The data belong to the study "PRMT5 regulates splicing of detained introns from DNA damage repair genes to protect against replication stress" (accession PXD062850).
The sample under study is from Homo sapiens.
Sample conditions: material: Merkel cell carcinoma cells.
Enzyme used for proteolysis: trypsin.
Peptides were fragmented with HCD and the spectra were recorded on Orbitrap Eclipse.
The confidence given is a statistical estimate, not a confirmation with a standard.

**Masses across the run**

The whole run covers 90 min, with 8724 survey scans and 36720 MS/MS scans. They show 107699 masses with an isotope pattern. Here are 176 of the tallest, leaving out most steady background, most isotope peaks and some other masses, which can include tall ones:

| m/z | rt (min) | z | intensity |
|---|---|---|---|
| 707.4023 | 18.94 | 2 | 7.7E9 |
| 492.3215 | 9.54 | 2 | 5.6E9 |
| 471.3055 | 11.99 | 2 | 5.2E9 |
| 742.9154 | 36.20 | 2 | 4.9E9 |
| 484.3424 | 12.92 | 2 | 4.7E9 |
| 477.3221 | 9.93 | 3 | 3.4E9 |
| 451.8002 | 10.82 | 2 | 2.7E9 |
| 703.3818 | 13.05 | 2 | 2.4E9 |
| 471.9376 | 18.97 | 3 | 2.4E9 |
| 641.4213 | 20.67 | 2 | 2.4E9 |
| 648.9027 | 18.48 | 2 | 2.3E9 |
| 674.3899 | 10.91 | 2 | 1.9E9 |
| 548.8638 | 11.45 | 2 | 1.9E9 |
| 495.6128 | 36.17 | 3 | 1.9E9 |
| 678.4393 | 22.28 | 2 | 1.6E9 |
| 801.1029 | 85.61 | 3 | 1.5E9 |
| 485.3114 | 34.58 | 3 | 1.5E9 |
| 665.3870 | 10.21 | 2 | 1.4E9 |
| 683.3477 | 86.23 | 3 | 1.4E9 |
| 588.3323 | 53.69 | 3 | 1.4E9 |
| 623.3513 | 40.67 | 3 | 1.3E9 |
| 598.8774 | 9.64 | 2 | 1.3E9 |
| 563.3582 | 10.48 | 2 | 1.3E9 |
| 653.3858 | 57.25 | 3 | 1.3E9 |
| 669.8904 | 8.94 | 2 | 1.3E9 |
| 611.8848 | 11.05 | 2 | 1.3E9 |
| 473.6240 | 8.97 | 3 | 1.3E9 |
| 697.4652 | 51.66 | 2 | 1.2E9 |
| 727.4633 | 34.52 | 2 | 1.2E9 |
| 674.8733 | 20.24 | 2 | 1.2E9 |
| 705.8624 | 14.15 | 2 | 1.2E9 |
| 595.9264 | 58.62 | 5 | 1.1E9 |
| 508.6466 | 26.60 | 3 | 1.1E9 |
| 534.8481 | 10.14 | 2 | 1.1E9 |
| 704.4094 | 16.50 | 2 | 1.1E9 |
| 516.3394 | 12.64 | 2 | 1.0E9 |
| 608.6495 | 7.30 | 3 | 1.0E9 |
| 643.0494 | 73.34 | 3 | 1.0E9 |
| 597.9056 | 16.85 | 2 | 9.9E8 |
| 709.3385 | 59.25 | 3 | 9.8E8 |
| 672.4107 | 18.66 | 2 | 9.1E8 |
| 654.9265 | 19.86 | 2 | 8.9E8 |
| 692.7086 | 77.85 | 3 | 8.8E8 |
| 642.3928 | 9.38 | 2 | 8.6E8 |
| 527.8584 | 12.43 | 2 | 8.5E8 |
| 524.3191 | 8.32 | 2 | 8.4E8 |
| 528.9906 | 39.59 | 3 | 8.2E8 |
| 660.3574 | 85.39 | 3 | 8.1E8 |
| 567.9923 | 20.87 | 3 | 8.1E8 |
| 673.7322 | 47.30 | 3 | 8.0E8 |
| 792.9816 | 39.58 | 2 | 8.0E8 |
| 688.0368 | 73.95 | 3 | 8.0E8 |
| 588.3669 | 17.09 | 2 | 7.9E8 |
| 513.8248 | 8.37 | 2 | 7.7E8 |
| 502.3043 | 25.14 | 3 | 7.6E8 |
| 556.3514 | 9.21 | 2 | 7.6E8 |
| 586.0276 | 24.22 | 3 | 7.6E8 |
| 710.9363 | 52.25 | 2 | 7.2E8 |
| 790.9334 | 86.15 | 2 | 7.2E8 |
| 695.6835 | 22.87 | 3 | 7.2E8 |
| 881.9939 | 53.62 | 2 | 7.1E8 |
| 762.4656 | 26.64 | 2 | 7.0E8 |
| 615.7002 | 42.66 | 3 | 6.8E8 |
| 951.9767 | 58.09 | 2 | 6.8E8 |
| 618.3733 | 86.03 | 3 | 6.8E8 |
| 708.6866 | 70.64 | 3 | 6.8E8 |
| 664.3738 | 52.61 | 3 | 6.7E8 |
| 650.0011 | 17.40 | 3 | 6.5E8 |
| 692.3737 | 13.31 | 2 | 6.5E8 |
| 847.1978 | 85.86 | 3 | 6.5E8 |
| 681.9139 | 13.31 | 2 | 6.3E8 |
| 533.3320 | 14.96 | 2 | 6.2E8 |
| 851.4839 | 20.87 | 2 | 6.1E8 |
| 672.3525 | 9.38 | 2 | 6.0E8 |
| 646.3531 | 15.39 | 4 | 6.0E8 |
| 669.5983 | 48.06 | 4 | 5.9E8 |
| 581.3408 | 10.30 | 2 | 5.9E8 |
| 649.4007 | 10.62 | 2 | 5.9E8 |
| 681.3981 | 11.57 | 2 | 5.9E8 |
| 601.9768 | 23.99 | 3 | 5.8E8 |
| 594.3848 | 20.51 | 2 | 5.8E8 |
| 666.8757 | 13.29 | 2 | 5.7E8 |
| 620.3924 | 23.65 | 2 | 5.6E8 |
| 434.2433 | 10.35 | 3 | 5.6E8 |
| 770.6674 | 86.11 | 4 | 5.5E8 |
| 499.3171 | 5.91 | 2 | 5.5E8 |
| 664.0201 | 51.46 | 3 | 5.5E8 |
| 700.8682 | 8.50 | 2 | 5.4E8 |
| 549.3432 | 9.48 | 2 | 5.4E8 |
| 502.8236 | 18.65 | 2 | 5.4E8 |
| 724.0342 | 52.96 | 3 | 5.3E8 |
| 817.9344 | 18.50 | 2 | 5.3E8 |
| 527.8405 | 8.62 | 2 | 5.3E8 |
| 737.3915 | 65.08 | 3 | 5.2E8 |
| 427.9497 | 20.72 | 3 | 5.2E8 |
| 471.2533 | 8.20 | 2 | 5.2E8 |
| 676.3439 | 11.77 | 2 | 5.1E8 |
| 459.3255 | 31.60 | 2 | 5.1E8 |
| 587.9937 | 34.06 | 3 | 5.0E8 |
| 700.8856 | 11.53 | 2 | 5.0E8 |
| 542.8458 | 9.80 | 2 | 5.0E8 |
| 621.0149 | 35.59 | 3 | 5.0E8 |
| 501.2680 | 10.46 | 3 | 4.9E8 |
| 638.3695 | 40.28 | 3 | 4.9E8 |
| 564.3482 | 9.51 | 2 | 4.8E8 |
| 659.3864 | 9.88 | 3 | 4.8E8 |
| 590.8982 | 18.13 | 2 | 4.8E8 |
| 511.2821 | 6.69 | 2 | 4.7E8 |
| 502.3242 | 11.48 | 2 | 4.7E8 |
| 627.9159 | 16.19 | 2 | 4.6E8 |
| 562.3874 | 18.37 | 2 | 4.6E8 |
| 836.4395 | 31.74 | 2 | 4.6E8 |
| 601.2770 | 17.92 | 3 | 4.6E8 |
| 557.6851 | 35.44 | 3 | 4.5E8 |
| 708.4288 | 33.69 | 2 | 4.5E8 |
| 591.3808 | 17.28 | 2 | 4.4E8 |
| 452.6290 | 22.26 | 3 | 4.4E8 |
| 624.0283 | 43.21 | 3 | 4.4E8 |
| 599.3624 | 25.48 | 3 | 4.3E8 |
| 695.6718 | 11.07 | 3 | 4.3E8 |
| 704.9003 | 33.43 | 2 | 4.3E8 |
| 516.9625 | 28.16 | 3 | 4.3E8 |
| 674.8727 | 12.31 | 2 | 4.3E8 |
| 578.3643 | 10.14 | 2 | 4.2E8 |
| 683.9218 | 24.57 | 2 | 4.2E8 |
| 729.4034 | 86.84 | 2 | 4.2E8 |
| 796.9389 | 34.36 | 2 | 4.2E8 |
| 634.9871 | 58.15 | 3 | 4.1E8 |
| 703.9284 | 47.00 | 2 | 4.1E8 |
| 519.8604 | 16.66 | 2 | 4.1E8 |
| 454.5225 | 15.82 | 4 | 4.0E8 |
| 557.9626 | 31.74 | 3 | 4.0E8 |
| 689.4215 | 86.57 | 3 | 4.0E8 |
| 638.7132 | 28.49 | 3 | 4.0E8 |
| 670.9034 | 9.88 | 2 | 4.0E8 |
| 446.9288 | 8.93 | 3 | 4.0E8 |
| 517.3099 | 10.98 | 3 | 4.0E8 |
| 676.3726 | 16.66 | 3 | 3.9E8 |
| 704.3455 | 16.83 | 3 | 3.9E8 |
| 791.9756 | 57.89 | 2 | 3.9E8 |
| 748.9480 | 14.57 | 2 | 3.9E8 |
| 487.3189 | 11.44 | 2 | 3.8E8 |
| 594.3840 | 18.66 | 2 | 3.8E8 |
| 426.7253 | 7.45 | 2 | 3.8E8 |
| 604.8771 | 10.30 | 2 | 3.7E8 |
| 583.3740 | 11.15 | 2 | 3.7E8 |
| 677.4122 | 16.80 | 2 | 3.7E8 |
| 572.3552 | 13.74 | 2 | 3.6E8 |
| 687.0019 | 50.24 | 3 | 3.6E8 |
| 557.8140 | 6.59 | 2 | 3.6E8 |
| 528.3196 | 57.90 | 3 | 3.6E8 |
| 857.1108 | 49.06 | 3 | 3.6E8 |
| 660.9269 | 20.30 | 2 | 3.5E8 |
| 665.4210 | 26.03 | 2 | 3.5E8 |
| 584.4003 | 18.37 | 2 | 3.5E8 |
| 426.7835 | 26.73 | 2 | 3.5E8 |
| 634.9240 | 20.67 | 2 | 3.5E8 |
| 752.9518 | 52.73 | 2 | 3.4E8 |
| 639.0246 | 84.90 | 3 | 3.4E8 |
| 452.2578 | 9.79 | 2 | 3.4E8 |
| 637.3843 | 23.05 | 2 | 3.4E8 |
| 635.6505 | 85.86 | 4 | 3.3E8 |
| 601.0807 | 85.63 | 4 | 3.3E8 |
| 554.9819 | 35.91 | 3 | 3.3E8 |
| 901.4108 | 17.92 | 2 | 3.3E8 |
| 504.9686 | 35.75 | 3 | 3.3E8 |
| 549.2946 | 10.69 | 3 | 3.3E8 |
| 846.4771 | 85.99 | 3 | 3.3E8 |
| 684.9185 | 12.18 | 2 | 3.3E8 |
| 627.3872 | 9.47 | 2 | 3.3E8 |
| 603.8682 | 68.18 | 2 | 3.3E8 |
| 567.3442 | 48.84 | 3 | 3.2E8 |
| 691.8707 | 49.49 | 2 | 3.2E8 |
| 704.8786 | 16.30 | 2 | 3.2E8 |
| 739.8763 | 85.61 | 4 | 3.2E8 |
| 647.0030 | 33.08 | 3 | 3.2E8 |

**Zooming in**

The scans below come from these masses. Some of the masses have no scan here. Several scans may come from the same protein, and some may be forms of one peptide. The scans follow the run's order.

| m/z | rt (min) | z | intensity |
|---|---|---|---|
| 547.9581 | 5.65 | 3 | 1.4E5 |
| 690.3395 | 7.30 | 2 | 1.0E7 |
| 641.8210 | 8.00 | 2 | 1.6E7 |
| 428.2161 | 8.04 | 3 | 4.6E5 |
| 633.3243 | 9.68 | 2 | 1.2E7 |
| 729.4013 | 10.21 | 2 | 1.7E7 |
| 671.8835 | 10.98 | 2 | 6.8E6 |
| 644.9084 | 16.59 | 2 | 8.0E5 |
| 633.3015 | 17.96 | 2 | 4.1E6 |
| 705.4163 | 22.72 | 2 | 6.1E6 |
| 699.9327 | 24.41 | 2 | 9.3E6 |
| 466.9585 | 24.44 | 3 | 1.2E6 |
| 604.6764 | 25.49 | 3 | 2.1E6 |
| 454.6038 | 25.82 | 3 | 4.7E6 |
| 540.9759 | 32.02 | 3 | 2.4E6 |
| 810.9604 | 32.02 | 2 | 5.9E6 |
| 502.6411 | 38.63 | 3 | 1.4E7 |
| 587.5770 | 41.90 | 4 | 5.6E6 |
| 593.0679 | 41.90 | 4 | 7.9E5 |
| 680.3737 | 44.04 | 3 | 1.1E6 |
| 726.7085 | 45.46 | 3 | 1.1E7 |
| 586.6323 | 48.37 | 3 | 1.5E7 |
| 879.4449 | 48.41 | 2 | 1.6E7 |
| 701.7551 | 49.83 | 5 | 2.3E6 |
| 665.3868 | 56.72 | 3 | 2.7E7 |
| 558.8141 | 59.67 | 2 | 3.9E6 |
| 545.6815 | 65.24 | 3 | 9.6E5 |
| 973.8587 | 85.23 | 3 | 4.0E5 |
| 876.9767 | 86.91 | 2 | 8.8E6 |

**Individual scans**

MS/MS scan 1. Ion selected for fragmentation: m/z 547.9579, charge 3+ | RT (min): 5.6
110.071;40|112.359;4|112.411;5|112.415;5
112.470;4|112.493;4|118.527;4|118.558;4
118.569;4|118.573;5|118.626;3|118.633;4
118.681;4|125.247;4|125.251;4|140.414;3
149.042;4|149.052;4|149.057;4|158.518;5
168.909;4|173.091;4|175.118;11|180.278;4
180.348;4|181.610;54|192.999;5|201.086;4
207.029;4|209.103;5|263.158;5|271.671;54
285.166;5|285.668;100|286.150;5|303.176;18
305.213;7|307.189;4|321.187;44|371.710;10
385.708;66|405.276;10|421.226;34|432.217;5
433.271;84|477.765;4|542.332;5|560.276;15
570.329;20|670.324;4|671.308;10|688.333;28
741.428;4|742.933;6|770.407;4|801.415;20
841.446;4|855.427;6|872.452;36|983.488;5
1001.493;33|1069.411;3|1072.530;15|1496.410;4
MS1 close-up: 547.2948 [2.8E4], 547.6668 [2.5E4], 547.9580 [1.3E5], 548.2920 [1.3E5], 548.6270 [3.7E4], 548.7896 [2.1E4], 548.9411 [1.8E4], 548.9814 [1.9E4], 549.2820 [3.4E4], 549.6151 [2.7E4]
Marked peaks: {"175.118": "y1 +R", "303.176": "y2 +Q", "432.217": "y3 +E", "560.276": "y4 +Q", "688.333": "y5 +Q", "801.415": "y6 +L", "872.452": "y7 +A", "1001.493": "y8 +E", "1072.530": "y9 +A", "433.271": "b1 +[+304.2071]-Q", "570.329": "b2 +H", "285.668": "b2 2+", "321.187": "b3 2+ +A", "770.407": "b4 +E", "385.708": "b4 2+", "841.446": "b5 +A", "421.226": "b5 2+", "477.765": "b6 2+ +L", "285.166": "y2-H2O", "286.150": "y2-NH3", "670.324": "y5-H2O", "671.308": "y5-NH3", "855.427": "y7-NH3", "983.488": "y8-H2O", "405.276": "a1", "542.332": "a2", "173.091": "int(AE-CO)", "201.086": "int(AE)", "209.103": "int(HA)", "110.071": "imm. H", "305.213": "cleaved tag"}
What it could be:
  [+304.2071]-QHAEALQQEQR [99%]

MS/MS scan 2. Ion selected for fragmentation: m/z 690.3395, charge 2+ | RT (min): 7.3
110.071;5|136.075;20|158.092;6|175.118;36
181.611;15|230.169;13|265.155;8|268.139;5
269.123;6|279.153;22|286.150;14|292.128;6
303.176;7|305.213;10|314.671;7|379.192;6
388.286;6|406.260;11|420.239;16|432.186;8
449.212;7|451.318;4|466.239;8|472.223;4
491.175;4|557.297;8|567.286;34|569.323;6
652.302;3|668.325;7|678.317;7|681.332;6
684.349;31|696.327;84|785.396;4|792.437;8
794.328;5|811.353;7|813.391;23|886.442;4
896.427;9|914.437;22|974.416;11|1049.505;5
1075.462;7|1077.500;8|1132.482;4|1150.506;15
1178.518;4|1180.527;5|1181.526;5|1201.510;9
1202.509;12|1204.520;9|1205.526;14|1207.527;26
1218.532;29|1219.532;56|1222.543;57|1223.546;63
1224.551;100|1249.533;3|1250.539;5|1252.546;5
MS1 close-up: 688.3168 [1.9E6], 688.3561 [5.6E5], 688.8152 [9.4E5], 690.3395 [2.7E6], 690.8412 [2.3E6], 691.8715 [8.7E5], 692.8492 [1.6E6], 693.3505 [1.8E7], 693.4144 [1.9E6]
Marked peaks: {"175.118": "y1 +R", "303.176": "y2 +Q", "466.239": "y3 +Y", "567.286": "y4 +T", "696.327": "y5 +E", "811.353": "y6 +D", "974.416": "y7 +Y", "406.260": "b1 +[+304.2071]-T", "569.323": "b2 +Y", "684.349": "b3 +D", "813.391": "b4 +E", "914.437": "b5 +T", "1077.500": "b6 +Y", "158.092": "y1-NH3", "286.150": "y2-NH3", "449.212": "y3-NH3", "678.317": "y5-H2O", "794.328": "y6-NH3", "896.427": "b5-H2O", "785.396": "a4", "886.442": "a5", "1049.505": "a6", "681.332": "prec-H2O 2+", "136.075": "imm. Y", "305.213": "cleaved tag"}
What it could be:
  [+304.2071]-TYDETYQR [99%]

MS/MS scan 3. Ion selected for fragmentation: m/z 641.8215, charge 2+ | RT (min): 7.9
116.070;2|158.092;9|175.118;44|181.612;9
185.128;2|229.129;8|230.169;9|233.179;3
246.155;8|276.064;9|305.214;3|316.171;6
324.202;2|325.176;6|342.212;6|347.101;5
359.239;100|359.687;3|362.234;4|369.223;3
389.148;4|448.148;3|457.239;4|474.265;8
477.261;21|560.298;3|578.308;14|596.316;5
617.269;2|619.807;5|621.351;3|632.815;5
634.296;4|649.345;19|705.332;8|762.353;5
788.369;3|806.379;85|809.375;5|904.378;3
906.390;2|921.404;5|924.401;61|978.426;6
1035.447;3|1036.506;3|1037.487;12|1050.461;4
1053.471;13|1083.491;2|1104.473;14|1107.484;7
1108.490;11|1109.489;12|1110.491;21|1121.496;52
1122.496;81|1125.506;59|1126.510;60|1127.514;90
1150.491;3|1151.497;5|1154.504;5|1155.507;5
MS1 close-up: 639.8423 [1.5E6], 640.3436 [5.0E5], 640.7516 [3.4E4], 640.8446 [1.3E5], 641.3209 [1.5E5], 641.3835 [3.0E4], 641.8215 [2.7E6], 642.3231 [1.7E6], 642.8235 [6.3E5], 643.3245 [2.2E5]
Marked peaks: {"175.118": "y1 +R", "246.155": "y2 +A", "359.239": "y3 +L", "474.265": "y4 +D", "634.296": "y5 +C[+57.0215]", "705.332": "y6 +A", "806.379": "y7 +T", "921.404": "y8 +D", "362.234": "b1 +[+304.2071]-G", "477.261": "b2 +D", "578.308": "b3 +T", "649.345": "b4 +A", "809.375": "b5 +C[+57.0215]", "924.401": "b6 +D", "1037.487": "b7 +L", "158.092": "y1-NH3", "229.129": "y2-NH3", "342.212": "y3-NH3", "457.239": "y4-NH3", "617.269": "y5-NH3", "788.369": "y7-H2O", "904.378": "y8-NH3", "560.298": "b3-H2O", "906.390": "b6-H2O", "621.351": "a4", "632.815": "prec-H2O 2+", "185.128": "int(LA)", "276.064": "int(C[+57.0215]D)", "347.101": "int(AC[+57.0215]D)", "389.148": "int(C[+57.0215]DL)", "448.148": "int(DTAC[+57.0215])", "305.214": "cleaved tag"}
What it could be:
  [+304.2071]-GDTAC[+57.0215]DLAR [99%]

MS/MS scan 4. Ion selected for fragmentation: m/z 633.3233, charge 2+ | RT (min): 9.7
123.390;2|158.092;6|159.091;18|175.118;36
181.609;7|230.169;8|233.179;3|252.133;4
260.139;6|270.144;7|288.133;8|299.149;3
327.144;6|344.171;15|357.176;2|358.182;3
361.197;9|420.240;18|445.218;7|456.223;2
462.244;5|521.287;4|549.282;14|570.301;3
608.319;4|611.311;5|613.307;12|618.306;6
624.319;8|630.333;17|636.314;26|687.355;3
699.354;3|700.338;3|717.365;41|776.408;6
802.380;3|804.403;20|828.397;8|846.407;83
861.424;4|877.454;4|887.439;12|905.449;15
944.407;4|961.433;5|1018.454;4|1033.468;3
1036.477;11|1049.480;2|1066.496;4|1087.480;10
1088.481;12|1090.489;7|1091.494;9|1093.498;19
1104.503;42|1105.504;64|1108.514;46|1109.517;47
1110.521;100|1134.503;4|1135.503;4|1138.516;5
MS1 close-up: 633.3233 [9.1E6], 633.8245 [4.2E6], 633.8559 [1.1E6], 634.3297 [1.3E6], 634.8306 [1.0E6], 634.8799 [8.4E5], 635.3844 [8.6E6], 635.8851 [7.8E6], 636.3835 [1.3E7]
Marked peaks: {"175.118": "y1 +R", "361.197": "y2 +W", "462.244": "y3 +T", "630.333": "y5 +PA", "717.365": "y6 +S", "846.407": "y7 +E", "420.240": "b1 +[+304.2071]-D", "549.282": "b2 +E", "636.314": "b3 +S", "804.403": "b5 +PA", "905.449": "b6 +T", "158.092": "y1-NH3", "344.171": "y2-NH3", "445.218": "y3-NH3", "613.307": "y5-NH3", "699.354": "y6-H2O", "700.338": "y6-NH3", "828.397": "y7-H2O", "618.306": "b3-H2O", "887.439": "b6-H2O", "521.287": "a2", "608.319": "a3", "776.408": "a5", "877.454": "a6", "624.319": "prec-H2O 2+", "252.133": "int(PAT-H2O)", "260.139": "int(TW-CO)", "270.144": "int(PAT)", "288.133": "int(TW)", "357.176": "int(SPAT)", "456.223": "int(PATW)", "159.091": "imm. W"}
What it could be:
  [+304.2071]-DESPATWR [99%]

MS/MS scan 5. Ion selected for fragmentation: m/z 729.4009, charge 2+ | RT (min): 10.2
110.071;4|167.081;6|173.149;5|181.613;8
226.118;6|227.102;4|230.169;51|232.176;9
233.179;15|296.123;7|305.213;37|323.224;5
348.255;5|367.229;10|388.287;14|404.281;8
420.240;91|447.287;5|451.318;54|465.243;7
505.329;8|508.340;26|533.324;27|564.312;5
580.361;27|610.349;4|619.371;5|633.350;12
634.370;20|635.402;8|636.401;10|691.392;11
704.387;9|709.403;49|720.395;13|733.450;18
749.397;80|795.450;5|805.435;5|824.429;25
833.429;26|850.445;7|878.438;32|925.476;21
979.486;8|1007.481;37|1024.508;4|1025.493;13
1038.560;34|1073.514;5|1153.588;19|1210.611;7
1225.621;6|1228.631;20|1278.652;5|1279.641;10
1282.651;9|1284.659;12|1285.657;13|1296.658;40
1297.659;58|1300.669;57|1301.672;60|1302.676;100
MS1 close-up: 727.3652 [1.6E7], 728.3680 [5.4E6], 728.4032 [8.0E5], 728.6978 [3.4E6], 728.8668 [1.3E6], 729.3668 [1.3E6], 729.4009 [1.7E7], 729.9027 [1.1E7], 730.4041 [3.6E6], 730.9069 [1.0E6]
Marked peaks: {"451.318": "y1 +K[+304.2071]", "580.361": "y2 +E", "709.403": "y3 +E", "824.429": "y4 +D", "925.476": "y5 +T", "1038.560": "y6 +L", "420.240": "b1 +[+304.2071]-D", "533.324": "b2 +L", "634.370": "b3 +T", "749.397": "b4 +D", "878.438": "b5 +E", "1007.481": "b6 +E", "691.392": "y3-H2O", "505.329": "a2", "850.445": "a5", "979.486": "a6", "720.395": "prec-H2O 2+", "305.213": "cleaved tag"}
What it could be:
  [+304.2071]-DLTDEEK[+304.2071] [99%]

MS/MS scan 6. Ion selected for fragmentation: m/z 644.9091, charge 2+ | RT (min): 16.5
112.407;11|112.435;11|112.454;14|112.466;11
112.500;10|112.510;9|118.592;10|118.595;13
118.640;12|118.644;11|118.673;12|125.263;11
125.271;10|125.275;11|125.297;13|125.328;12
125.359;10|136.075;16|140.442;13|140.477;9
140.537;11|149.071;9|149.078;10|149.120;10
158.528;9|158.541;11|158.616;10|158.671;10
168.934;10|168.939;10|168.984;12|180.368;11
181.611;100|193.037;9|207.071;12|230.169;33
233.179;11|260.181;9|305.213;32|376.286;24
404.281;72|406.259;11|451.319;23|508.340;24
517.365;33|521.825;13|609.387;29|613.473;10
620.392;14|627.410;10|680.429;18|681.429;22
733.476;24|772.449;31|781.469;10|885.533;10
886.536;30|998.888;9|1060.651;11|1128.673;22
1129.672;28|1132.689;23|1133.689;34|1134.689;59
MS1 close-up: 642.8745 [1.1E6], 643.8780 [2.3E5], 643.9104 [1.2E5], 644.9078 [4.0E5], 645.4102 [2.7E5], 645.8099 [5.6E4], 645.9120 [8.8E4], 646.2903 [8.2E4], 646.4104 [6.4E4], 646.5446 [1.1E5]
Marked peaks: {"772.449": "y6", "517.365": "b2 +[+304.2071]-LV", "305.213": "cleaved tag"}
What it could be:
  [+304.2071]-LVIELLER [50%]
  [+304.2071]-VLIELLER [5%]
  something unlisted [45%]

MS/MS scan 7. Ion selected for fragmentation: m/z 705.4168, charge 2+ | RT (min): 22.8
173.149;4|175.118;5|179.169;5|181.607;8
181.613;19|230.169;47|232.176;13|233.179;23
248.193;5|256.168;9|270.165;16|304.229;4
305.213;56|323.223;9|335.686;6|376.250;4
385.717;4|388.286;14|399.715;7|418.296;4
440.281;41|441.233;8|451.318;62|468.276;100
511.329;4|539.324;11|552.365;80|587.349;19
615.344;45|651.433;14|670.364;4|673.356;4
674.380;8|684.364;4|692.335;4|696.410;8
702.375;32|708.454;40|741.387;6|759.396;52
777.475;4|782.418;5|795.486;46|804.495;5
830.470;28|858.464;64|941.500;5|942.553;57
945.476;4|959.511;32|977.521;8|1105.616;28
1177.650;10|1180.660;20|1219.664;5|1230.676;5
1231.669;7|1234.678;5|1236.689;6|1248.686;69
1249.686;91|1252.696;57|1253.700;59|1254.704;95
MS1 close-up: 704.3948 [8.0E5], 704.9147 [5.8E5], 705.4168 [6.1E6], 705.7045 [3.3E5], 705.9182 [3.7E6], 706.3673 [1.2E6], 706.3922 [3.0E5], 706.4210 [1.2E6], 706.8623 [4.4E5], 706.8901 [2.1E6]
Marked peaks: {"451.318": "y1 +K[+304.2071]", "552.365": "y2 +T", "651.433": "y3 +V", "708.454": "y4 +G", "795.486": "y5 +S", "942.553": "y6 +F", "468.276": "b1 +[+304.2071]-Y", "615.344": "b2 +F", "702.375": "b3 +S", "759.396": "b4 +G", "858.464": "b5 +V", "959.511": "b6 +T", "777.475": "y5-H2O", "684.364": "b3-H2O", "741.387": "b4-H2O", "941.500": "b6-H2O", "440.281": "a1", "587.349": "a2", "674.380": "a3", "830.470": "a5", "696.410": "prec-H2O 2+", "305.213": "cleaved tag"}
What it could be:
  [+304.2071]-YFSGVTK[+304.2071] [99%]

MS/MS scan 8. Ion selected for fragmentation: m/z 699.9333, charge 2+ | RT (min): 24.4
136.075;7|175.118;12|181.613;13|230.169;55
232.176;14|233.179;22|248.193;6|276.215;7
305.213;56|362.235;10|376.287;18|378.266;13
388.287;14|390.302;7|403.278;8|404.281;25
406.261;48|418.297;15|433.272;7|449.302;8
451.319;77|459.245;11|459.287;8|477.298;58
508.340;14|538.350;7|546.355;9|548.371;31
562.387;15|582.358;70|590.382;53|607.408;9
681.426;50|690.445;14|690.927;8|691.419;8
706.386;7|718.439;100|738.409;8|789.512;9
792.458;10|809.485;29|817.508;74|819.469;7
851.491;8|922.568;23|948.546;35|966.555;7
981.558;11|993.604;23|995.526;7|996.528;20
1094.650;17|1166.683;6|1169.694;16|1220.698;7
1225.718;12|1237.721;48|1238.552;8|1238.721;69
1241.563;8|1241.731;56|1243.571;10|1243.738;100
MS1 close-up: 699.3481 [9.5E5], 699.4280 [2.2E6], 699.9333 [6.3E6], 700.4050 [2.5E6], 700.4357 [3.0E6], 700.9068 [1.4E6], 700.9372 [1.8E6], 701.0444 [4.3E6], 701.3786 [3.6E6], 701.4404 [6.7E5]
Marked peaks: {"451.319": "y1 +K[+304.2071]", "582.358": "y2 +M", "681.426": "y3 +V", "809.485": "y4 +Q", "922.568": "y5 +L", "993.604": "y6 +A", "406.261": "b1 +[+304.2071]-T", "477.298": "b2 +A", "590.382": "b3 +L", "718.439": "b4 +Q", "817.508": "b5 +V", "948.546": "b6 +M", "792.458": "y4-NH3", "459.287": "b2-H2O", "378.266": "a1", "449.302": "a2", "562.387": "a3", "690.445": "a4", "789.512": "a5", "690.927": "prec-H2O 2+", "691.419": "prec-NH3 2+", "305.213": "cleaved tag"}
What it could be:
  [+304.2071]-TALQVMK[+304.2071] [99%]

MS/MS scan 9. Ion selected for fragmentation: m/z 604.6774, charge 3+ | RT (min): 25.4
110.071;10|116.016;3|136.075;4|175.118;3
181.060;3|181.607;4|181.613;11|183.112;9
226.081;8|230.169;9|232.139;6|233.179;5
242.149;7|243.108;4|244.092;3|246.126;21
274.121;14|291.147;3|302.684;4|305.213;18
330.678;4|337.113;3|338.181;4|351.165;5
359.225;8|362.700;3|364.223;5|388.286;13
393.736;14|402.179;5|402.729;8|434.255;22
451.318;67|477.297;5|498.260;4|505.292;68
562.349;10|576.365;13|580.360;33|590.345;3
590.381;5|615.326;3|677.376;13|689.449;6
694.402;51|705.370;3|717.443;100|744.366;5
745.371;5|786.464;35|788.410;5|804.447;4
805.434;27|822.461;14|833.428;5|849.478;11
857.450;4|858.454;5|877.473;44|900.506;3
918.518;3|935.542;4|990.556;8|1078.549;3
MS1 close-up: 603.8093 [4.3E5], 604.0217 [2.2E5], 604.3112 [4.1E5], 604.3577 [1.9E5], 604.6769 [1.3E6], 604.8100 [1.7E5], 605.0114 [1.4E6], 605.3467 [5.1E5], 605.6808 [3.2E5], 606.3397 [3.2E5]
Marked peaks: {"451.318": "y1 +K[+304.2071]", "580.360": "y2 +E", "694.402": "y3 +N", "822.461": "y4 +Q", "935.542": "y5 +L", "434.255": "b1 +[+304.2071]-E", "505.292": "b2 +A", "717.443": "b4 +VI", "877.473": "b5 +C[+57.0215]", "990.556": "b6 +L", "562.349": "y2-H2O", "677.376": "y3-NH3", "804.447": "y4-H2O", "805.434": "y4-NH3", "402.729": "y4-H2O 2+", "918.518": "y5-NH3", "1078.549": "y6-NH3", "477.297": "a2", "576.365": "a3", "689.449": "a4", "849.478": "a5", "226.081": "int(NE-H2O)", "242.149": "int(LQ)", "243.108": "int(QN)", "244.092": "int(NE)", "246.126": "int(IC[+57.0215]-CO)", "274.121": "int(IC[+57.0215])", "402.179": "int(C[+57.0215]LQ)", "305.213": "cleaved tag"}
What it could be:
  [+304.2071]-EAVIC[+57.0215]LQNEK[+304.2071] [99%]

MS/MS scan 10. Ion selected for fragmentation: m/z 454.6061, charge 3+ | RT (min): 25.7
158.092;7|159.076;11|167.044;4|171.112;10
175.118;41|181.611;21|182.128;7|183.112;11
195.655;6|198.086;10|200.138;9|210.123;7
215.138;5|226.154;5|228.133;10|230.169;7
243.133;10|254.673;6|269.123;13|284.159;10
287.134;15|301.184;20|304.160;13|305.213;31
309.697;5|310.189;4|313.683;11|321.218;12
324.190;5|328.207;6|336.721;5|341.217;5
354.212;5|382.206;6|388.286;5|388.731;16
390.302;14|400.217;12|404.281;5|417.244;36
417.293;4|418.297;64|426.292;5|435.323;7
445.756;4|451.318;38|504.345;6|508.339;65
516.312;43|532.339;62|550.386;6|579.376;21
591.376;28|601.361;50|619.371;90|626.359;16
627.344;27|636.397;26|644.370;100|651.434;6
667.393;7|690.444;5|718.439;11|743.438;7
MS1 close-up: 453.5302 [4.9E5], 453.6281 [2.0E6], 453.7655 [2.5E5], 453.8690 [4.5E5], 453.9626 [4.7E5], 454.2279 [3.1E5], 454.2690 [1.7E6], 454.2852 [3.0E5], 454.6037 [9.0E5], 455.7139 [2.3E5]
Marked peaks: {"175.118": "y1 +R", "304.160": "y2 +E", "417.244": "y3 +L", "516.312": "y4 +V", "644.370": "y5 +Q", "743.438": "y6 +V", "418.297": "b1 +[+304.2071]-L", "532.339": "b2 +N", "619.371": "b3 +S", "718.439": "b4 +V", "158.092": "y1-NH3", "287.134": "y2-NH3", "400.217": "y3-NH3", "626.359": "y5-H2O", "627.344": "y5-NH3", "313.683": "y5-H2O 2+", "601.361": "b3-H2O", "390.302": "a1", "504.345": "a2", "591.376": "a3", "690.444": "a4", "200.138": "int(VQ-CO)", "215.138": "int(LE-CO)", "228.133": "int(VQ)", "243.133": "int(LE)", "341.217": "int(QVL)", "305.213": "cleaved tag"}
What it could be:
  [+304.2071]-LNSVQVLER [99%]

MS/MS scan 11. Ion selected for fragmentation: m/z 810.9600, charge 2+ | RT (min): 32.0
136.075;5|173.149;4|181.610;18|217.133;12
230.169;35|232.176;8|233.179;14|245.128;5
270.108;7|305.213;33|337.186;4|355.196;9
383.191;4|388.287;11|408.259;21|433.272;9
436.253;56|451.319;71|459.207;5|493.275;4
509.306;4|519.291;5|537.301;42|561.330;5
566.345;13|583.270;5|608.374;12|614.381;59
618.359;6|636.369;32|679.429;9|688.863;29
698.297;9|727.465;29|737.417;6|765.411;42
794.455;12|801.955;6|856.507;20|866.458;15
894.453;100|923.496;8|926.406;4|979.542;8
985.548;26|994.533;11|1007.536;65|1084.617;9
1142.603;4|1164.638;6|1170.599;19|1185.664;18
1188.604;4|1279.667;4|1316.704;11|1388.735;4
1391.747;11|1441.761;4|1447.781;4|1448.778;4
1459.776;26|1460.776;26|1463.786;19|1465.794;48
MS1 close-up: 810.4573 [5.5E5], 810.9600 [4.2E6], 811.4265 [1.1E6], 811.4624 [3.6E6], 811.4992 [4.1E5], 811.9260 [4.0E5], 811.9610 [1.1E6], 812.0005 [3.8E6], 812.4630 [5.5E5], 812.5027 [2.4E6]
Marked peaks: {"451.319": "y1 +K[+304.2071]", "614.381": "y2 +Y", "727.465": "y3 +I", "856.507": "y4 +E", "985.548": "y5 +E", "493.275": "y5 2+", "1084.617": "y6 +V", "1185.664": "y7 +T", "436.253": "b1 +[+304.2071]-M", "537.301": "b2 +T", "636.369": "b3 +V", "765.411": "b4 +E", "894.453": "b5 +E", "1007.536": "b6 +I", "1170.599": "b7 +Y", "519.291": "b2-H2O", "618.359": "b3-H2O", "408.259": "a1", "509.306": "a2", "608.374": "a3", "737.417": "a4", "866.458": "a5", "979.542": "a6", "1142.603": "a7", "801.955": "prec-H2O 2+", "459.207": "int(TVEE)", "136.075": "imm. Y", "305.213": "cleaved tag"}
What it could be:
  [+304.2071]-MTVEEIYK[+304.2071] [99%]

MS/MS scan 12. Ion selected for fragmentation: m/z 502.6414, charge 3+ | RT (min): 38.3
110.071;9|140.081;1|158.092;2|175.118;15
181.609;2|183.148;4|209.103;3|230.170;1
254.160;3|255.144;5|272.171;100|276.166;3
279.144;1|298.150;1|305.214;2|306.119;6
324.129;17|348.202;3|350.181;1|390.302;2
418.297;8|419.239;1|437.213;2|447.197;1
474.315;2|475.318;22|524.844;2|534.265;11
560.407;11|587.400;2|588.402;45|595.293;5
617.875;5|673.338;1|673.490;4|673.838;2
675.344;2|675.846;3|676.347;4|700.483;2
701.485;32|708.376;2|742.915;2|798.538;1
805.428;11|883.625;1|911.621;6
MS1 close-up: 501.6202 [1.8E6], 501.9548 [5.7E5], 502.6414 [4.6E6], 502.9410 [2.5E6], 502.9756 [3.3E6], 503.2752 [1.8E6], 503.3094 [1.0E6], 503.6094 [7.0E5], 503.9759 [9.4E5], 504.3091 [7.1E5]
Marked peaks: {"175.118": "y1 +R", "272.171": "y2 +P", "595.293": "y5 +HAD", "298.150": "y5 2+", "708.376": "y6 +I", "805.428": "y7 +P", "418.297": "b1 +[+304.2071]-L", "475.318": "b2 +G", "588.402": "b3 +L", "701.485": "b4 +I", "798.538": "b5 +P", "911.621": "b6 +I", "524.844": "b7 2+ +H", "617.875": "b9 2+ +AD", "158.092": "y1-NH3", "254.160": "y2-H2O", "255.144": "y2-NH3", "390.302": "a1", "560.407": "a3", "673.490": "a4", "883.625": "a6", "209.103": "int(HA)", "324.129": "int(HAD)", "348.202": "int(PIH)", "419.239": "int(PIHA)", "437.213": "int(IHAD)", "534.265": "int(PIHAD)", "110.071": "imm. H", "305.214": "cleaved tag"}
What it could be:
  [+304.2071]-LGLIPIHADPR [99%]

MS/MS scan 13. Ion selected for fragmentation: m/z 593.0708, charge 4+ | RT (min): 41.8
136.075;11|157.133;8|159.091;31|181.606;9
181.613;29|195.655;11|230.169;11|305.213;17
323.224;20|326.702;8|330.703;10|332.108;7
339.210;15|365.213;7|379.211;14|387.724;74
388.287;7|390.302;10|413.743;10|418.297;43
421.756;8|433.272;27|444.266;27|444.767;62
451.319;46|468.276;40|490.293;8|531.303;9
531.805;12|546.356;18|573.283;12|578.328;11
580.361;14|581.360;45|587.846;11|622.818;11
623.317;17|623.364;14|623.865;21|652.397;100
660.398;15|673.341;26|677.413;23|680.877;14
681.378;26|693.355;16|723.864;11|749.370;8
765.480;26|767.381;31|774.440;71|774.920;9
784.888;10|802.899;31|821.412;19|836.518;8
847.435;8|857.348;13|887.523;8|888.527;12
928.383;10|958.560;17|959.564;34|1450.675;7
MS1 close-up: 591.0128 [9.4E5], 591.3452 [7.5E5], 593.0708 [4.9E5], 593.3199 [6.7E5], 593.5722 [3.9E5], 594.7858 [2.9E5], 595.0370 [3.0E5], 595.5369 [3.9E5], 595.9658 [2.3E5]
Marked peaks: {"451.319": "y1 +K[+304.2071]", "580.361": "y2 +E", "677.413": "y3 +P", "339.210": "y3 2+", "573.283": "y7 2+", "622.818": "y8 2+ +V", "673.341": "y9 2+ +T", "723.864": "y10 2+ +T", "767.381": "y11 2+ +S", "802.899": "y12 2+ +A", "468.276": "b1 +[+304.2071]-Y", "581.360": "b2 +I", "652.397": "b3 +A", "765.480": "b4 +I", "836.518": "b5 +A", "136.075": "imm. Y", "305.213": "cleaved tag"}
What it could be:
  [+304.2071]-YIAIASTTVETTDPEK[+304.2071] plus a sodium ion in place of a proton (+21.982 Da), site not determined [90%]

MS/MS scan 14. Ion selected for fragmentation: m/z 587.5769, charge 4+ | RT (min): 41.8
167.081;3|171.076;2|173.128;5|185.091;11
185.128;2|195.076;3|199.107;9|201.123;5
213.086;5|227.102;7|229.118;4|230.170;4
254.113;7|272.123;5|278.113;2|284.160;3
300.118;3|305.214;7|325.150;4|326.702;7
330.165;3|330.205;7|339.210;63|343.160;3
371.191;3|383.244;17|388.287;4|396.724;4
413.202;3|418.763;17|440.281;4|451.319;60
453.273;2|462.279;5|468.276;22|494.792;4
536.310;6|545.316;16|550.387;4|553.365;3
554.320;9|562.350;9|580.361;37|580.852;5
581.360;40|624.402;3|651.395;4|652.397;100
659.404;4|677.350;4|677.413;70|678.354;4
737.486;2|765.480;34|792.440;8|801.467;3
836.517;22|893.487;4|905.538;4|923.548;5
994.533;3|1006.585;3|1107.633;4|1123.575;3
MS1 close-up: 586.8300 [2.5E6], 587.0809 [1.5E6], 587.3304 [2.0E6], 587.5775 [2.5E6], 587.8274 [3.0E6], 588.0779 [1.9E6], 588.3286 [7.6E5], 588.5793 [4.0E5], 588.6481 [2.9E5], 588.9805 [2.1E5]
Against scan 13, the neutral mass is about 21.98 Da lighter. Shared peaks include that scan's b2, b3, b4, b5, y1, y2, y3 and y3 2+.
Marked peaks: {"451.319": "y1 +K[+304.2071]", "580.361": "y2 +E", "677.413": "y3 +P", "339.210": "y3 2+", "792.440": "y4 +D", "396.724": "y4 2+", "893.487": "y5 +T", "994.533": "y6 +T", "1123.575": "y7 +E", "468.276": "b1 +[+304.2071]-Y", "581.360": "b2 +I", "652.397": "b3 +A", "765.480": "b4 +I", "836.517": "b5 +A", "923.548": "b6 +S", "562.350": "y2-H2O", "659.404": "y3-H2O", "330.205": "y3-H2O 2+", "905.538": "b6-H2O", "1006.585": "b7-H2O", "1107.633": "b8-H2O", "440.281": "a1", "553.365": "a2", "624.402": "a3", "737.486": "a4", "173.128": "int(TV-CO)", "185.091": "int(DP-CO)", "185.128": "int(IA)", "199.107": "int(PE-CO)", "201.123": "int(TV)", "213.086": "int(DP)", "227.102": "int(PE)", "229.118": "int(VE)", "330.165": "int(TVE)", "305.214": "cleaved tag"}
What it could be:
  [+304.2071]-YIAIASTTVETTDPEK[+304.2071] [99%]

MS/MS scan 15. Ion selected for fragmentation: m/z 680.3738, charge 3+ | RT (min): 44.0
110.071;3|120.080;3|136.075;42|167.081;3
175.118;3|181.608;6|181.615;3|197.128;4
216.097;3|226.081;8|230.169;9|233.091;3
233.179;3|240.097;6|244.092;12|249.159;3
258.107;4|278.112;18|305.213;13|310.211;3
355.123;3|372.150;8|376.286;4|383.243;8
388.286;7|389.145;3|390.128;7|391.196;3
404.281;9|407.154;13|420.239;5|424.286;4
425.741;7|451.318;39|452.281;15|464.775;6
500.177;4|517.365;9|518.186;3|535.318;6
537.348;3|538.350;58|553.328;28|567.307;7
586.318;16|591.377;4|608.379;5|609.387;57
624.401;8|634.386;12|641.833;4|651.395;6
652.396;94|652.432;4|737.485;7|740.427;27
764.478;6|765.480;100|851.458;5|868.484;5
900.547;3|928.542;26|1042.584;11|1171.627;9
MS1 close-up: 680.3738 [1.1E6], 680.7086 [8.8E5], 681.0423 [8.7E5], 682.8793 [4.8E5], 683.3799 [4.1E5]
Marked peaks: {"451.318": "y1 +K[+304.2071]", "538.350": "y2 +S", "609.387": "y3 +A", "740.427": "y4 +M", "868.484": "y5 +Q", "452.281": "b1 +[+304.2071]-F", "553.328": "b2 +T", "652.396": "b3 +V", "765.480": "b4 +I", "928.542": "b5 +Y", "1042.584": "b6 +N", "1171.627": "b7 +E", "591.377": "y3-H2O", "851.458": "y5-NH3", "425.741": "y5-H2O 2+", "535.318": "b2-H2O", "634.386": "b3-H2O", "424.286": "a1", "624.401": "a3", "737.485": "a4", "900.547": "a5", "216.097": "int(NE-CO)", "226.081": "int(NE-H2O)", "240.097": "int(EQ-H2O)", "244.092": "int(NE)", "258.107": "int(EQ)", "278.112": "int(YN)", "372.150": "int(NEQ)", "389.145": "int(EQM)", "391.196": "int(IYN)", "407.154": "int(YNE)", "120.080": "imm. F", "136.075": "imm. Y", "305.213": "cleaved tag"}
What it could be:
  [+304.2071]-FTVIYNEQMASK[+304.2071] [99%]

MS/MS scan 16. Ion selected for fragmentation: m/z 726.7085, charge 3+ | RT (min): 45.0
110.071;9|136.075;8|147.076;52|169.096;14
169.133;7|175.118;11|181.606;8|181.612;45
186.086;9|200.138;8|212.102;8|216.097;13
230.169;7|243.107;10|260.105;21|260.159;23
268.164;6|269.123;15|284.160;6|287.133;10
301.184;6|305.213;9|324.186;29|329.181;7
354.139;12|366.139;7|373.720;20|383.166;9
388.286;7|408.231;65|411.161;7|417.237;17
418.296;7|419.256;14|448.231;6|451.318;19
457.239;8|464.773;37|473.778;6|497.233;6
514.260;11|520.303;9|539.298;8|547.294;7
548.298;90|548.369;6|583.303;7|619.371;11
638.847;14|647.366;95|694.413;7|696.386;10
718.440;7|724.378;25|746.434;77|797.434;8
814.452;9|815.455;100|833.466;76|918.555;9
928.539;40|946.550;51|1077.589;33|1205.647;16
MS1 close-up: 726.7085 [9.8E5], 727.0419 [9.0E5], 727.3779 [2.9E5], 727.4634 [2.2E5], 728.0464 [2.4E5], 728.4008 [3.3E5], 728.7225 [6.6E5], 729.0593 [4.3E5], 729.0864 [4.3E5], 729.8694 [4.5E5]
Marked peaks: {"147.076": "y1 +Q", "260.159": "y2 +L", "419.256": "b1 +[+304.2071]-N", "548.298": "b2 +E", "647.366": "b3 +V", "746.434": "b4 +V", "833.466": "b5 +S", "946.550": "b6 +L", "1077.589": "b7 +M", "1205.647": "b8 +Q", "457.239": "y4-H2O", "815.455": "b5-H2O", "928.539": "b6-H2O", "520.303": "a2", "619.371": "a3", "718.440": "a4", "918.555": "a6", "186.086": "int(AN)", "216.097": "int(TN)", "243.107": "int(ANG)", "260.105": "int(MQ)", "269.123": "int(ATN-H2O)", "287.133": "int(ATN)", "329.181": "int(TNL)", "305.213": "cleaved tag"}
What it could be:
  [+304.2071]-NEVVSLMQANGAGGATNLQ [99%]

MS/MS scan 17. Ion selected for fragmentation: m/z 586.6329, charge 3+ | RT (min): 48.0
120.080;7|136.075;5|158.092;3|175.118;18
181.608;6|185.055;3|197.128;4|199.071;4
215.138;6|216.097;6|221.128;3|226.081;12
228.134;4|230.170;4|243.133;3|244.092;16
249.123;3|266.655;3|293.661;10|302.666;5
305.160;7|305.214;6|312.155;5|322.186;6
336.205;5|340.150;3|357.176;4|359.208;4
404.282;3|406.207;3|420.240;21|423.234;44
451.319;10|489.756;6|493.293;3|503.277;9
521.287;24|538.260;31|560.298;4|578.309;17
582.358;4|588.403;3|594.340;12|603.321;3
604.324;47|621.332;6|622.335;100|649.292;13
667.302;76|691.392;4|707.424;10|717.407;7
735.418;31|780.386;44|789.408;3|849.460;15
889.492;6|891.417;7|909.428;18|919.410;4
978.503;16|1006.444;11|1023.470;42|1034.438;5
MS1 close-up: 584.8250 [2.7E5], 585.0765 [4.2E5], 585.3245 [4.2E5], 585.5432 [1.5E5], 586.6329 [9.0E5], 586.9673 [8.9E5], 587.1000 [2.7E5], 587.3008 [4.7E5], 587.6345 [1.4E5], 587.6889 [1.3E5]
Marked peaks: {"175.118": "y1 +R", "322.186": "y2 +F", "423.234": "y3 +T", "538.260": "y4 +D", "667.302": "y5 +E", "780.386": "y6 +I", "909.428": "y7 +E", "1023.470": "y8 +N", "420.240": "b1 +[+304.2071]-D", "521.287": "b2 +T", "622.335": "b3 +T", "735.418": "b4 +I", "849.460": "b5 +N", "978.503": "b6 +E", "158.092": "y1-NH3", "305.160": "y2-NH3", "406.207": "y3-NH3", "649.292": "y5-H2O", "891.417": "y7-H2O", "1006.444": "y8-NH3", "503.277": "b2-H2O", "604.324": "b3-H2O", "717.407": "b4-H2O", "493.293": "a2", "594.340": "a3", "707.424": "a4", "197.128": "int(TI-H2O)", "215.138": "int(TI)", "216.097": "int(NE-CO)", "221.128": "int(TF-CO)", "226.081": "int(NE-H2O)", "228.134": "int(IN)", "243.133": "int(EI)", "244.092": "int(NE)", "249.123": "int(TF)", "357.176": "int(INE)", "120.080": "imm. F", "305.214": "cleaved tag"}
What it could be:
  [+304.2071]-DTTINEIEDTFR [99%]

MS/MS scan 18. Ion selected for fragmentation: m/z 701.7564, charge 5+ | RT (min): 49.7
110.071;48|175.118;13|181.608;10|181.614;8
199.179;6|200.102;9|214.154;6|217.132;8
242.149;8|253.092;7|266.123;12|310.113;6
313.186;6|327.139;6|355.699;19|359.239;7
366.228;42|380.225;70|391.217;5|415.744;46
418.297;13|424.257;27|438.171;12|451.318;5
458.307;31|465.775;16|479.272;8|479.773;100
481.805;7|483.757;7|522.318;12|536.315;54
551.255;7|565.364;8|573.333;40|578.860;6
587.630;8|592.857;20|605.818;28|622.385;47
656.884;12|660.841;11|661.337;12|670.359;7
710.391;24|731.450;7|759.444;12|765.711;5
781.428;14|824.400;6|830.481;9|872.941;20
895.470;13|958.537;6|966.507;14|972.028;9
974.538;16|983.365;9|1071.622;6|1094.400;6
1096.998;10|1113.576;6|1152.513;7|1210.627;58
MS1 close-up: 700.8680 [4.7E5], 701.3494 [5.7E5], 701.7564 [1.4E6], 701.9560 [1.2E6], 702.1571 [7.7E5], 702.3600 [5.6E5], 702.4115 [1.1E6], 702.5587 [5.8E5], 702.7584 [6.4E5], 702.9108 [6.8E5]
Marked peaks: {"175.118": "y1 +R", "359.239": "y3 +LA", "458.307": "y4 +V", "573.333": "y5 +D", "710.391": "y6 +H", "355.699": "y6 2+", "781.428": "y7 +A", "391.217": "y7 2+", "895.470": "y8 +N", "966.507": "y9 +A", "483.757": "y9 2+", "1113.576": "y10 +F", "1210.627": "y11 +P", "605.818": "y11 2+", "824.400": "y15 2+", "587.630": "y16 3+ +I", "1096.998": "y20 2+", "418.297": "b1 +[+304.2071]-L", "565.364": "b2 +F", "622.385": "b3 +G", "759.444": "b4 +H", "380.225": "b4 2+", "830.481": "b5 +A", "415.744": "b5 2+", "958.537": "b6 +Q", "479.773": "b6 2+", "1071.622": "b7 +L", "536.315": "b7 2+", "592.857": "b8 2+ +I", "656.884": "b9 2+ +Q", "872.941": "b13 2+", "765.711": "b18 3+", "660.841": "y12-H2O 2+", "661.337": "y12-NH3 2+", "1152.513": "y21-NH3 2+", "731.450": "a4", "200.102": "int(AQ)", "214.154": "int(QL-CO)", "242.149": "int(QL)", "253.092": "int(DH)", "266.123": "int(HQ)", "310.113": "int(GDH)", "313.186": "int(AQL)", "438.171": "int(GDHQ)", "110.071": "imm. H"}
What it could be:
  [+304.2071]-LFGHAQLIQSDDDIGDHQPFANAHDVLAR [99%]

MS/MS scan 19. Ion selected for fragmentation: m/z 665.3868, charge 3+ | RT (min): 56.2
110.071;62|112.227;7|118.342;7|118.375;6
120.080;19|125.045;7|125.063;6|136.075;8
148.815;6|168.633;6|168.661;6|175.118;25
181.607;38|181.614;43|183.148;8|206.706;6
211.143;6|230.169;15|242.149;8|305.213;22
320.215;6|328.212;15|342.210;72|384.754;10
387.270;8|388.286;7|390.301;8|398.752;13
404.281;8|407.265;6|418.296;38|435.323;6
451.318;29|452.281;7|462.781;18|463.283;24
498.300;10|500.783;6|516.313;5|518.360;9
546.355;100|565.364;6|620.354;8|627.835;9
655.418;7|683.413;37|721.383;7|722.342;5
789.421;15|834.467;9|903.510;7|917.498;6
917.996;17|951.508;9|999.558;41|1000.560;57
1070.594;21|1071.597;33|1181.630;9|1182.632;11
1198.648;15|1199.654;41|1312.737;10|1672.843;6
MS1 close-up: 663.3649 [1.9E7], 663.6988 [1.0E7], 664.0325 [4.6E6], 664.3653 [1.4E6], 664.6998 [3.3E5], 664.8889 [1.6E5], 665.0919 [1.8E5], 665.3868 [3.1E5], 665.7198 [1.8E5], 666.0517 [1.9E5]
Marked peaks: {"175.118": "y1 +R", "387.270": "y3 +LV", "516.313": "y4 +E", "789.421": "y6 +SW", "999.558": "y8 +PL", "1070.594": "y9 +A", "1198.648": "y10 +Q", "418.296": "b1 +[+304.2071]-L", "546.355": "b2 +Q", "683.413": "b3 +H", "342.210": "b3 2+", "398.752": "b4 2+ +I", "462.781": "b5 2+ +Q", "498.300": "b6 2+ +A", "1181.630": "y10-NH3", "390.301": "a1", "518.360": "a2", "655.418": "a3", "183.148": "int(PL-CO)", "211.143": "int(PL)", "242.149": "int(IQ)", "110.071": "imm. H", "305.213": "cleaved tag", "1182.632": "y10-NH3 isotope"}
What it could be:
  [+304.2071]-LQHIQAPLSWELVR [99%]

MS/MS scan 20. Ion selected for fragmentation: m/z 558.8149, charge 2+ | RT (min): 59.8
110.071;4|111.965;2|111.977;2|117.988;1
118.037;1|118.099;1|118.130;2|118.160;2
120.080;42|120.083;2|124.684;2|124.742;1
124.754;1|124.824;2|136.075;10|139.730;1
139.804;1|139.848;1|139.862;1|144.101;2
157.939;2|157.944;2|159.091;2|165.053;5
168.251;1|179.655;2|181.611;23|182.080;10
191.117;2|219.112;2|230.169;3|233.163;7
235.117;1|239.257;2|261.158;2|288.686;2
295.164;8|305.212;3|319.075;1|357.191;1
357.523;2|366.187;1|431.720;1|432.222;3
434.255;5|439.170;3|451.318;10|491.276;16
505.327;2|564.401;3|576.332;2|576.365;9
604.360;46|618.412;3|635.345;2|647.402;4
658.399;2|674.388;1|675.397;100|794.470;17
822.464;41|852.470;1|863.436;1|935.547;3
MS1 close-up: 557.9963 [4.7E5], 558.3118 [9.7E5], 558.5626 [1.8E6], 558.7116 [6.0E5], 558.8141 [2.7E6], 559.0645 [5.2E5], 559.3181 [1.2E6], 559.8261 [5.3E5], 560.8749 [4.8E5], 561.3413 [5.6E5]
Marked peaks: {"182.080": "y1 +Y", "295.164": "y2 +L", "434.255": "b1 +[+304.2071]-E", "491.276": "b2 +G", "604.360": "b3 +I", "675.397": "b4 +A", "822.464": "b5 +F", "935.547": "b6 +L", "576.365": "a3", "647.402": "a4", "794.470": "a5", "191.117": "int(AF-CO)", "219.112": "int(AF)", "233.163": "int(FL-CO)", "261.158": "int(FL)", "120.080": "imm. F", "136.075": "imm. Y", "305.212": "cleaved tag"}
What it could be:
  [+304.2071]-EGIAFLY [98%]

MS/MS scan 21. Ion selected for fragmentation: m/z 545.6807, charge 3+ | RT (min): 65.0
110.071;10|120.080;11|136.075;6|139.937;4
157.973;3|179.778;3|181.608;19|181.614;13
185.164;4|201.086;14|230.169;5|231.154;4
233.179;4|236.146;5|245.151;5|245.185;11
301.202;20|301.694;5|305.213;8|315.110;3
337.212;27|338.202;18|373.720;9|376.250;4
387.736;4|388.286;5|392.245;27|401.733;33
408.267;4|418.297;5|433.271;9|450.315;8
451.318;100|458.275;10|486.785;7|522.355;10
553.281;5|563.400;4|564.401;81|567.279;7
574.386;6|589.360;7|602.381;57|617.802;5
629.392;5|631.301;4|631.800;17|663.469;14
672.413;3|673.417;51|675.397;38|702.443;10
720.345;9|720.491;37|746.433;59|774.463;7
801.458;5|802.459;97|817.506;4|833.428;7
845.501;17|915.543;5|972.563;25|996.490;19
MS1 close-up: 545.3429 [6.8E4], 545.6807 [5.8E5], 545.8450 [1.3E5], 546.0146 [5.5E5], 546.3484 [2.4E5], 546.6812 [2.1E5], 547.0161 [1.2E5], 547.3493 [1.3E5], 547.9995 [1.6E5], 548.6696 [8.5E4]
Marked peaks: {"451.318": "y1 +K[+304.2071]", "564.401": "y2 +L", "663.469": "y3 +V", "720.491": "y4 +G", "392.245": "b1 +[+304.2071]-S", "602.381": "b3 +PL", "673.417": "b4 +A", "802.459": "b5 +E", "915.543": "b6 +L", "972.563": "b7 +G", "574.386": "a3", "774.463": "a5", "201.086": "int(AE)", "305.213": "cleaved tag"}
What it could be:
  [+304.2071]-SPLAELGVLK[+304.2071] [99%]

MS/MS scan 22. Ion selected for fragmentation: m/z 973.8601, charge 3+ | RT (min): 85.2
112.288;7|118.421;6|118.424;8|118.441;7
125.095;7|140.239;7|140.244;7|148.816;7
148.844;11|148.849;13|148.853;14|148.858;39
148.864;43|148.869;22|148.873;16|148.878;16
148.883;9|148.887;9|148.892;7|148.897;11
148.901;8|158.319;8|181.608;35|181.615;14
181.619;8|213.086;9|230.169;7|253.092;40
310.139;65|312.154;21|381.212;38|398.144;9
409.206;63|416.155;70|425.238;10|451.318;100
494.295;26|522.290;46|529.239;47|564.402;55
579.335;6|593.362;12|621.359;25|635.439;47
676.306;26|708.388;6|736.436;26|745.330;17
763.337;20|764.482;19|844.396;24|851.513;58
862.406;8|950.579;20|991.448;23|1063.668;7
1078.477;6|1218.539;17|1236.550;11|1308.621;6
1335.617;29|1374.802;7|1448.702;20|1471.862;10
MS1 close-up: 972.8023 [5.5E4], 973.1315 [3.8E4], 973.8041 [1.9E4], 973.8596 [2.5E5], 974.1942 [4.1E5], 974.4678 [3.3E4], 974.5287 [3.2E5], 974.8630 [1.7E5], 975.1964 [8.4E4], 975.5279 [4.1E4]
Marked peaks: {"451.318": "y1 +K[+304.2071]", "564.402": "y2 +I", "635.439": "y3 +A", "764.482": "y4 +E", "851.513": "y5 +S", "950.579": "y6 +V", "1063.668": "y7 +L", "1374.802": "y10 +PDV", "1471.862": "y11 +P", "736.436": "y11 2+", "253.092": "b2 +DH", "416.155": "b3 +Y", "529.239": "b4 +I", "676.306": "b5 +F", "763.337": "b6 +S", "862.406": "b7 +V", "991.448": "b8 +E", "1078.477": "b9 +S", "1236.550": "b11 +TG", "1335.617": "b12 +V", "1448.702": "b13 +L", "398.144": "b3-H2O", "745.330": "b6-H2O", "844.396": "b7-H2O", "1218.539": "b11-H2O", "213.086": "int(PD)", "310.139": "int(PPD)", "312.154": "int(PDV)", "409.206": "int(PPDV)", "425.238": "int(PDVL)", "522.290": "int(PPDVL)", "621.359": "int(PPDVLV)"}
What it could be:
  DHYIFSVESTGVLPPDVLVSEAIK[+304.2071] [99%]

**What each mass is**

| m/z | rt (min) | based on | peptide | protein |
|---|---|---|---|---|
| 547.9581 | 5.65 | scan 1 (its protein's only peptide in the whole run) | [+304.2071]-QHAEALQQEQR | TRAF3IP1 (rests on one peptide) |
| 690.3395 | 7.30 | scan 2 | [+304.2071]-TYDETYQR | PPP1R12A |
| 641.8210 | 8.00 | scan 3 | [+304.2071]-GDTAC[+57.0215]DLAR | CDKN2C |
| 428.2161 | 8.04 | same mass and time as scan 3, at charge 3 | [+304.2071]-GDTAC[+57.0215]DLAR | CDKN2C |
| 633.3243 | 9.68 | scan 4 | [+304.2071]-DESPATWR | PPP1R12A |
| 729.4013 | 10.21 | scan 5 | [+304.2071]-DLTDEEK[+304.2071] | SMARCE1 |
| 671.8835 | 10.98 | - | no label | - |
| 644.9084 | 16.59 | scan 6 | [+304.2071]-LVIELLER (uncertain) | RB1CC1, if the peptide is right |
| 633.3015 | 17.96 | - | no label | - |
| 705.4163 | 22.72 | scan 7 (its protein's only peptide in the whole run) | [+304.2071]-YFSGVTK[+304.2071] | TRMT11 (rests on one peptide) |
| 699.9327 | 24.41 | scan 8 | [+304.2071]-TALQVMK[+304.2071] | CDKN2C |
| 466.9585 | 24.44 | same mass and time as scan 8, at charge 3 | [+304.2071]-TALQVMK[+304.2071] | CDKN2C |
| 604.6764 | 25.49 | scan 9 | [+304.2071]-EAVIC[+57.0215]LQNEK[+304.2071] | RB1CC1 |
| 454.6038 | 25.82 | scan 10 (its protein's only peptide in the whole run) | [+304.2071]-LNSVQVLER | KCTD15 (or a close relative) (rests on one peptide) |
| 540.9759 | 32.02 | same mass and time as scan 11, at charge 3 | [+304.2071]-MTVEEIYK[+304.2071] | FLOT1 |
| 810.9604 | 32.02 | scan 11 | [+304.2071]-MTVEEIYK[+304.2071] | FLOT1 |
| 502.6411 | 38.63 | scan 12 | [+304.2071]-LGLIPIHADPR | POLR1C |
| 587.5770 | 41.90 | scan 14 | [+304.2071]-YIAIASTTVETTDPEK[+304.2071] | GDI1 |
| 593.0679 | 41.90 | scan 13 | [+304.2071]-YIAIASTTVETTDPEK[+304.2071] + a sodium ion in place of a proton (+21.982 Da) (site open) | GDI1 |
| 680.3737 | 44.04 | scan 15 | [+304.2071]-FTVIYNEQMASK[+304.2071] | TMT1A |
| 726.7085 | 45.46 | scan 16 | [+304.2071]-NEVVSLMQANGAGGATNLQ | CDKN2C |
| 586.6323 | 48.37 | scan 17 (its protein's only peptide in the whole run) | [+304.2071]-DTTINEIEDTFR | ATP6V1F (rests on one peptide) |
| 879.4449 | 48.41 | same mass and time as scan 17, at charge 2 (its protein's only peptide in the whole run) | [+304.2071]-DTTINEIEDTFR | ATP6V1F (rests on one peptide) |
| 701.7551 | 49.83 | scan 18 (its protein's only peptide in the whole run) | [+304.2071]-LFGHAQLIQSDDDIGDHQPFANAHDVLAR | TMEM9B (rests on one peptide) |
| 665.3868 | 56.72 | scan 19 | [+304.2071]-LQHIQAPLSWELVR | TMT1A |
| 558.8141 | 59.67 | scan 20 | [+304.2071]-EGIAFLY | ERCC6L |
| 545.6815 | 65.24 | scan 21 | [+304.2071]-SPLAELGVLK[+304.2071] | ERCC6L |
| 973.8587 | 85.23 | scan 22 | DHYIFSVESTGVLPPDVLVSEAIK[+304.2071] | POLR1C |
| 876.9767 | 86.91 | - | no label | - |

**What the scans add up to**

- Scans 2 and 4: 2 peptides of Protein phosphatase 1 regulatory subunit 12A (PPP1R12A, O14974). These scans cover residues 430-437 and 761-768 of its 1030 residues.
- Scans 3, 8 and 16: 3 peptides of Cyclin-dependent kinase 4 inhibitor C (CDKN2C, P42773). These scans cover residues 40-46, 137-145 and 150-168 of its 168 residues.
- Scans 12 and 22: 2 peptides of DNA-directed RNA polymerases I and III subunit RPAC1 (POLR1C, O15160). These scans cover residues 110-120 and 304-327 of its 346 residues.
- Scans 15 and 19: 2 peptides of Thiol S-methyltransferase TMT1A (TMT1A, Q9H8H3). These scans cover residues 43-54 and 222-235 of its 244 residues.
- Scans 20 and 21: 2 peptides of DNA excision repair protein ERCC-6-like (ERCC6L, Q2NKX8). These scans cover residues 102-108 and 399-408 of its 1250 residues.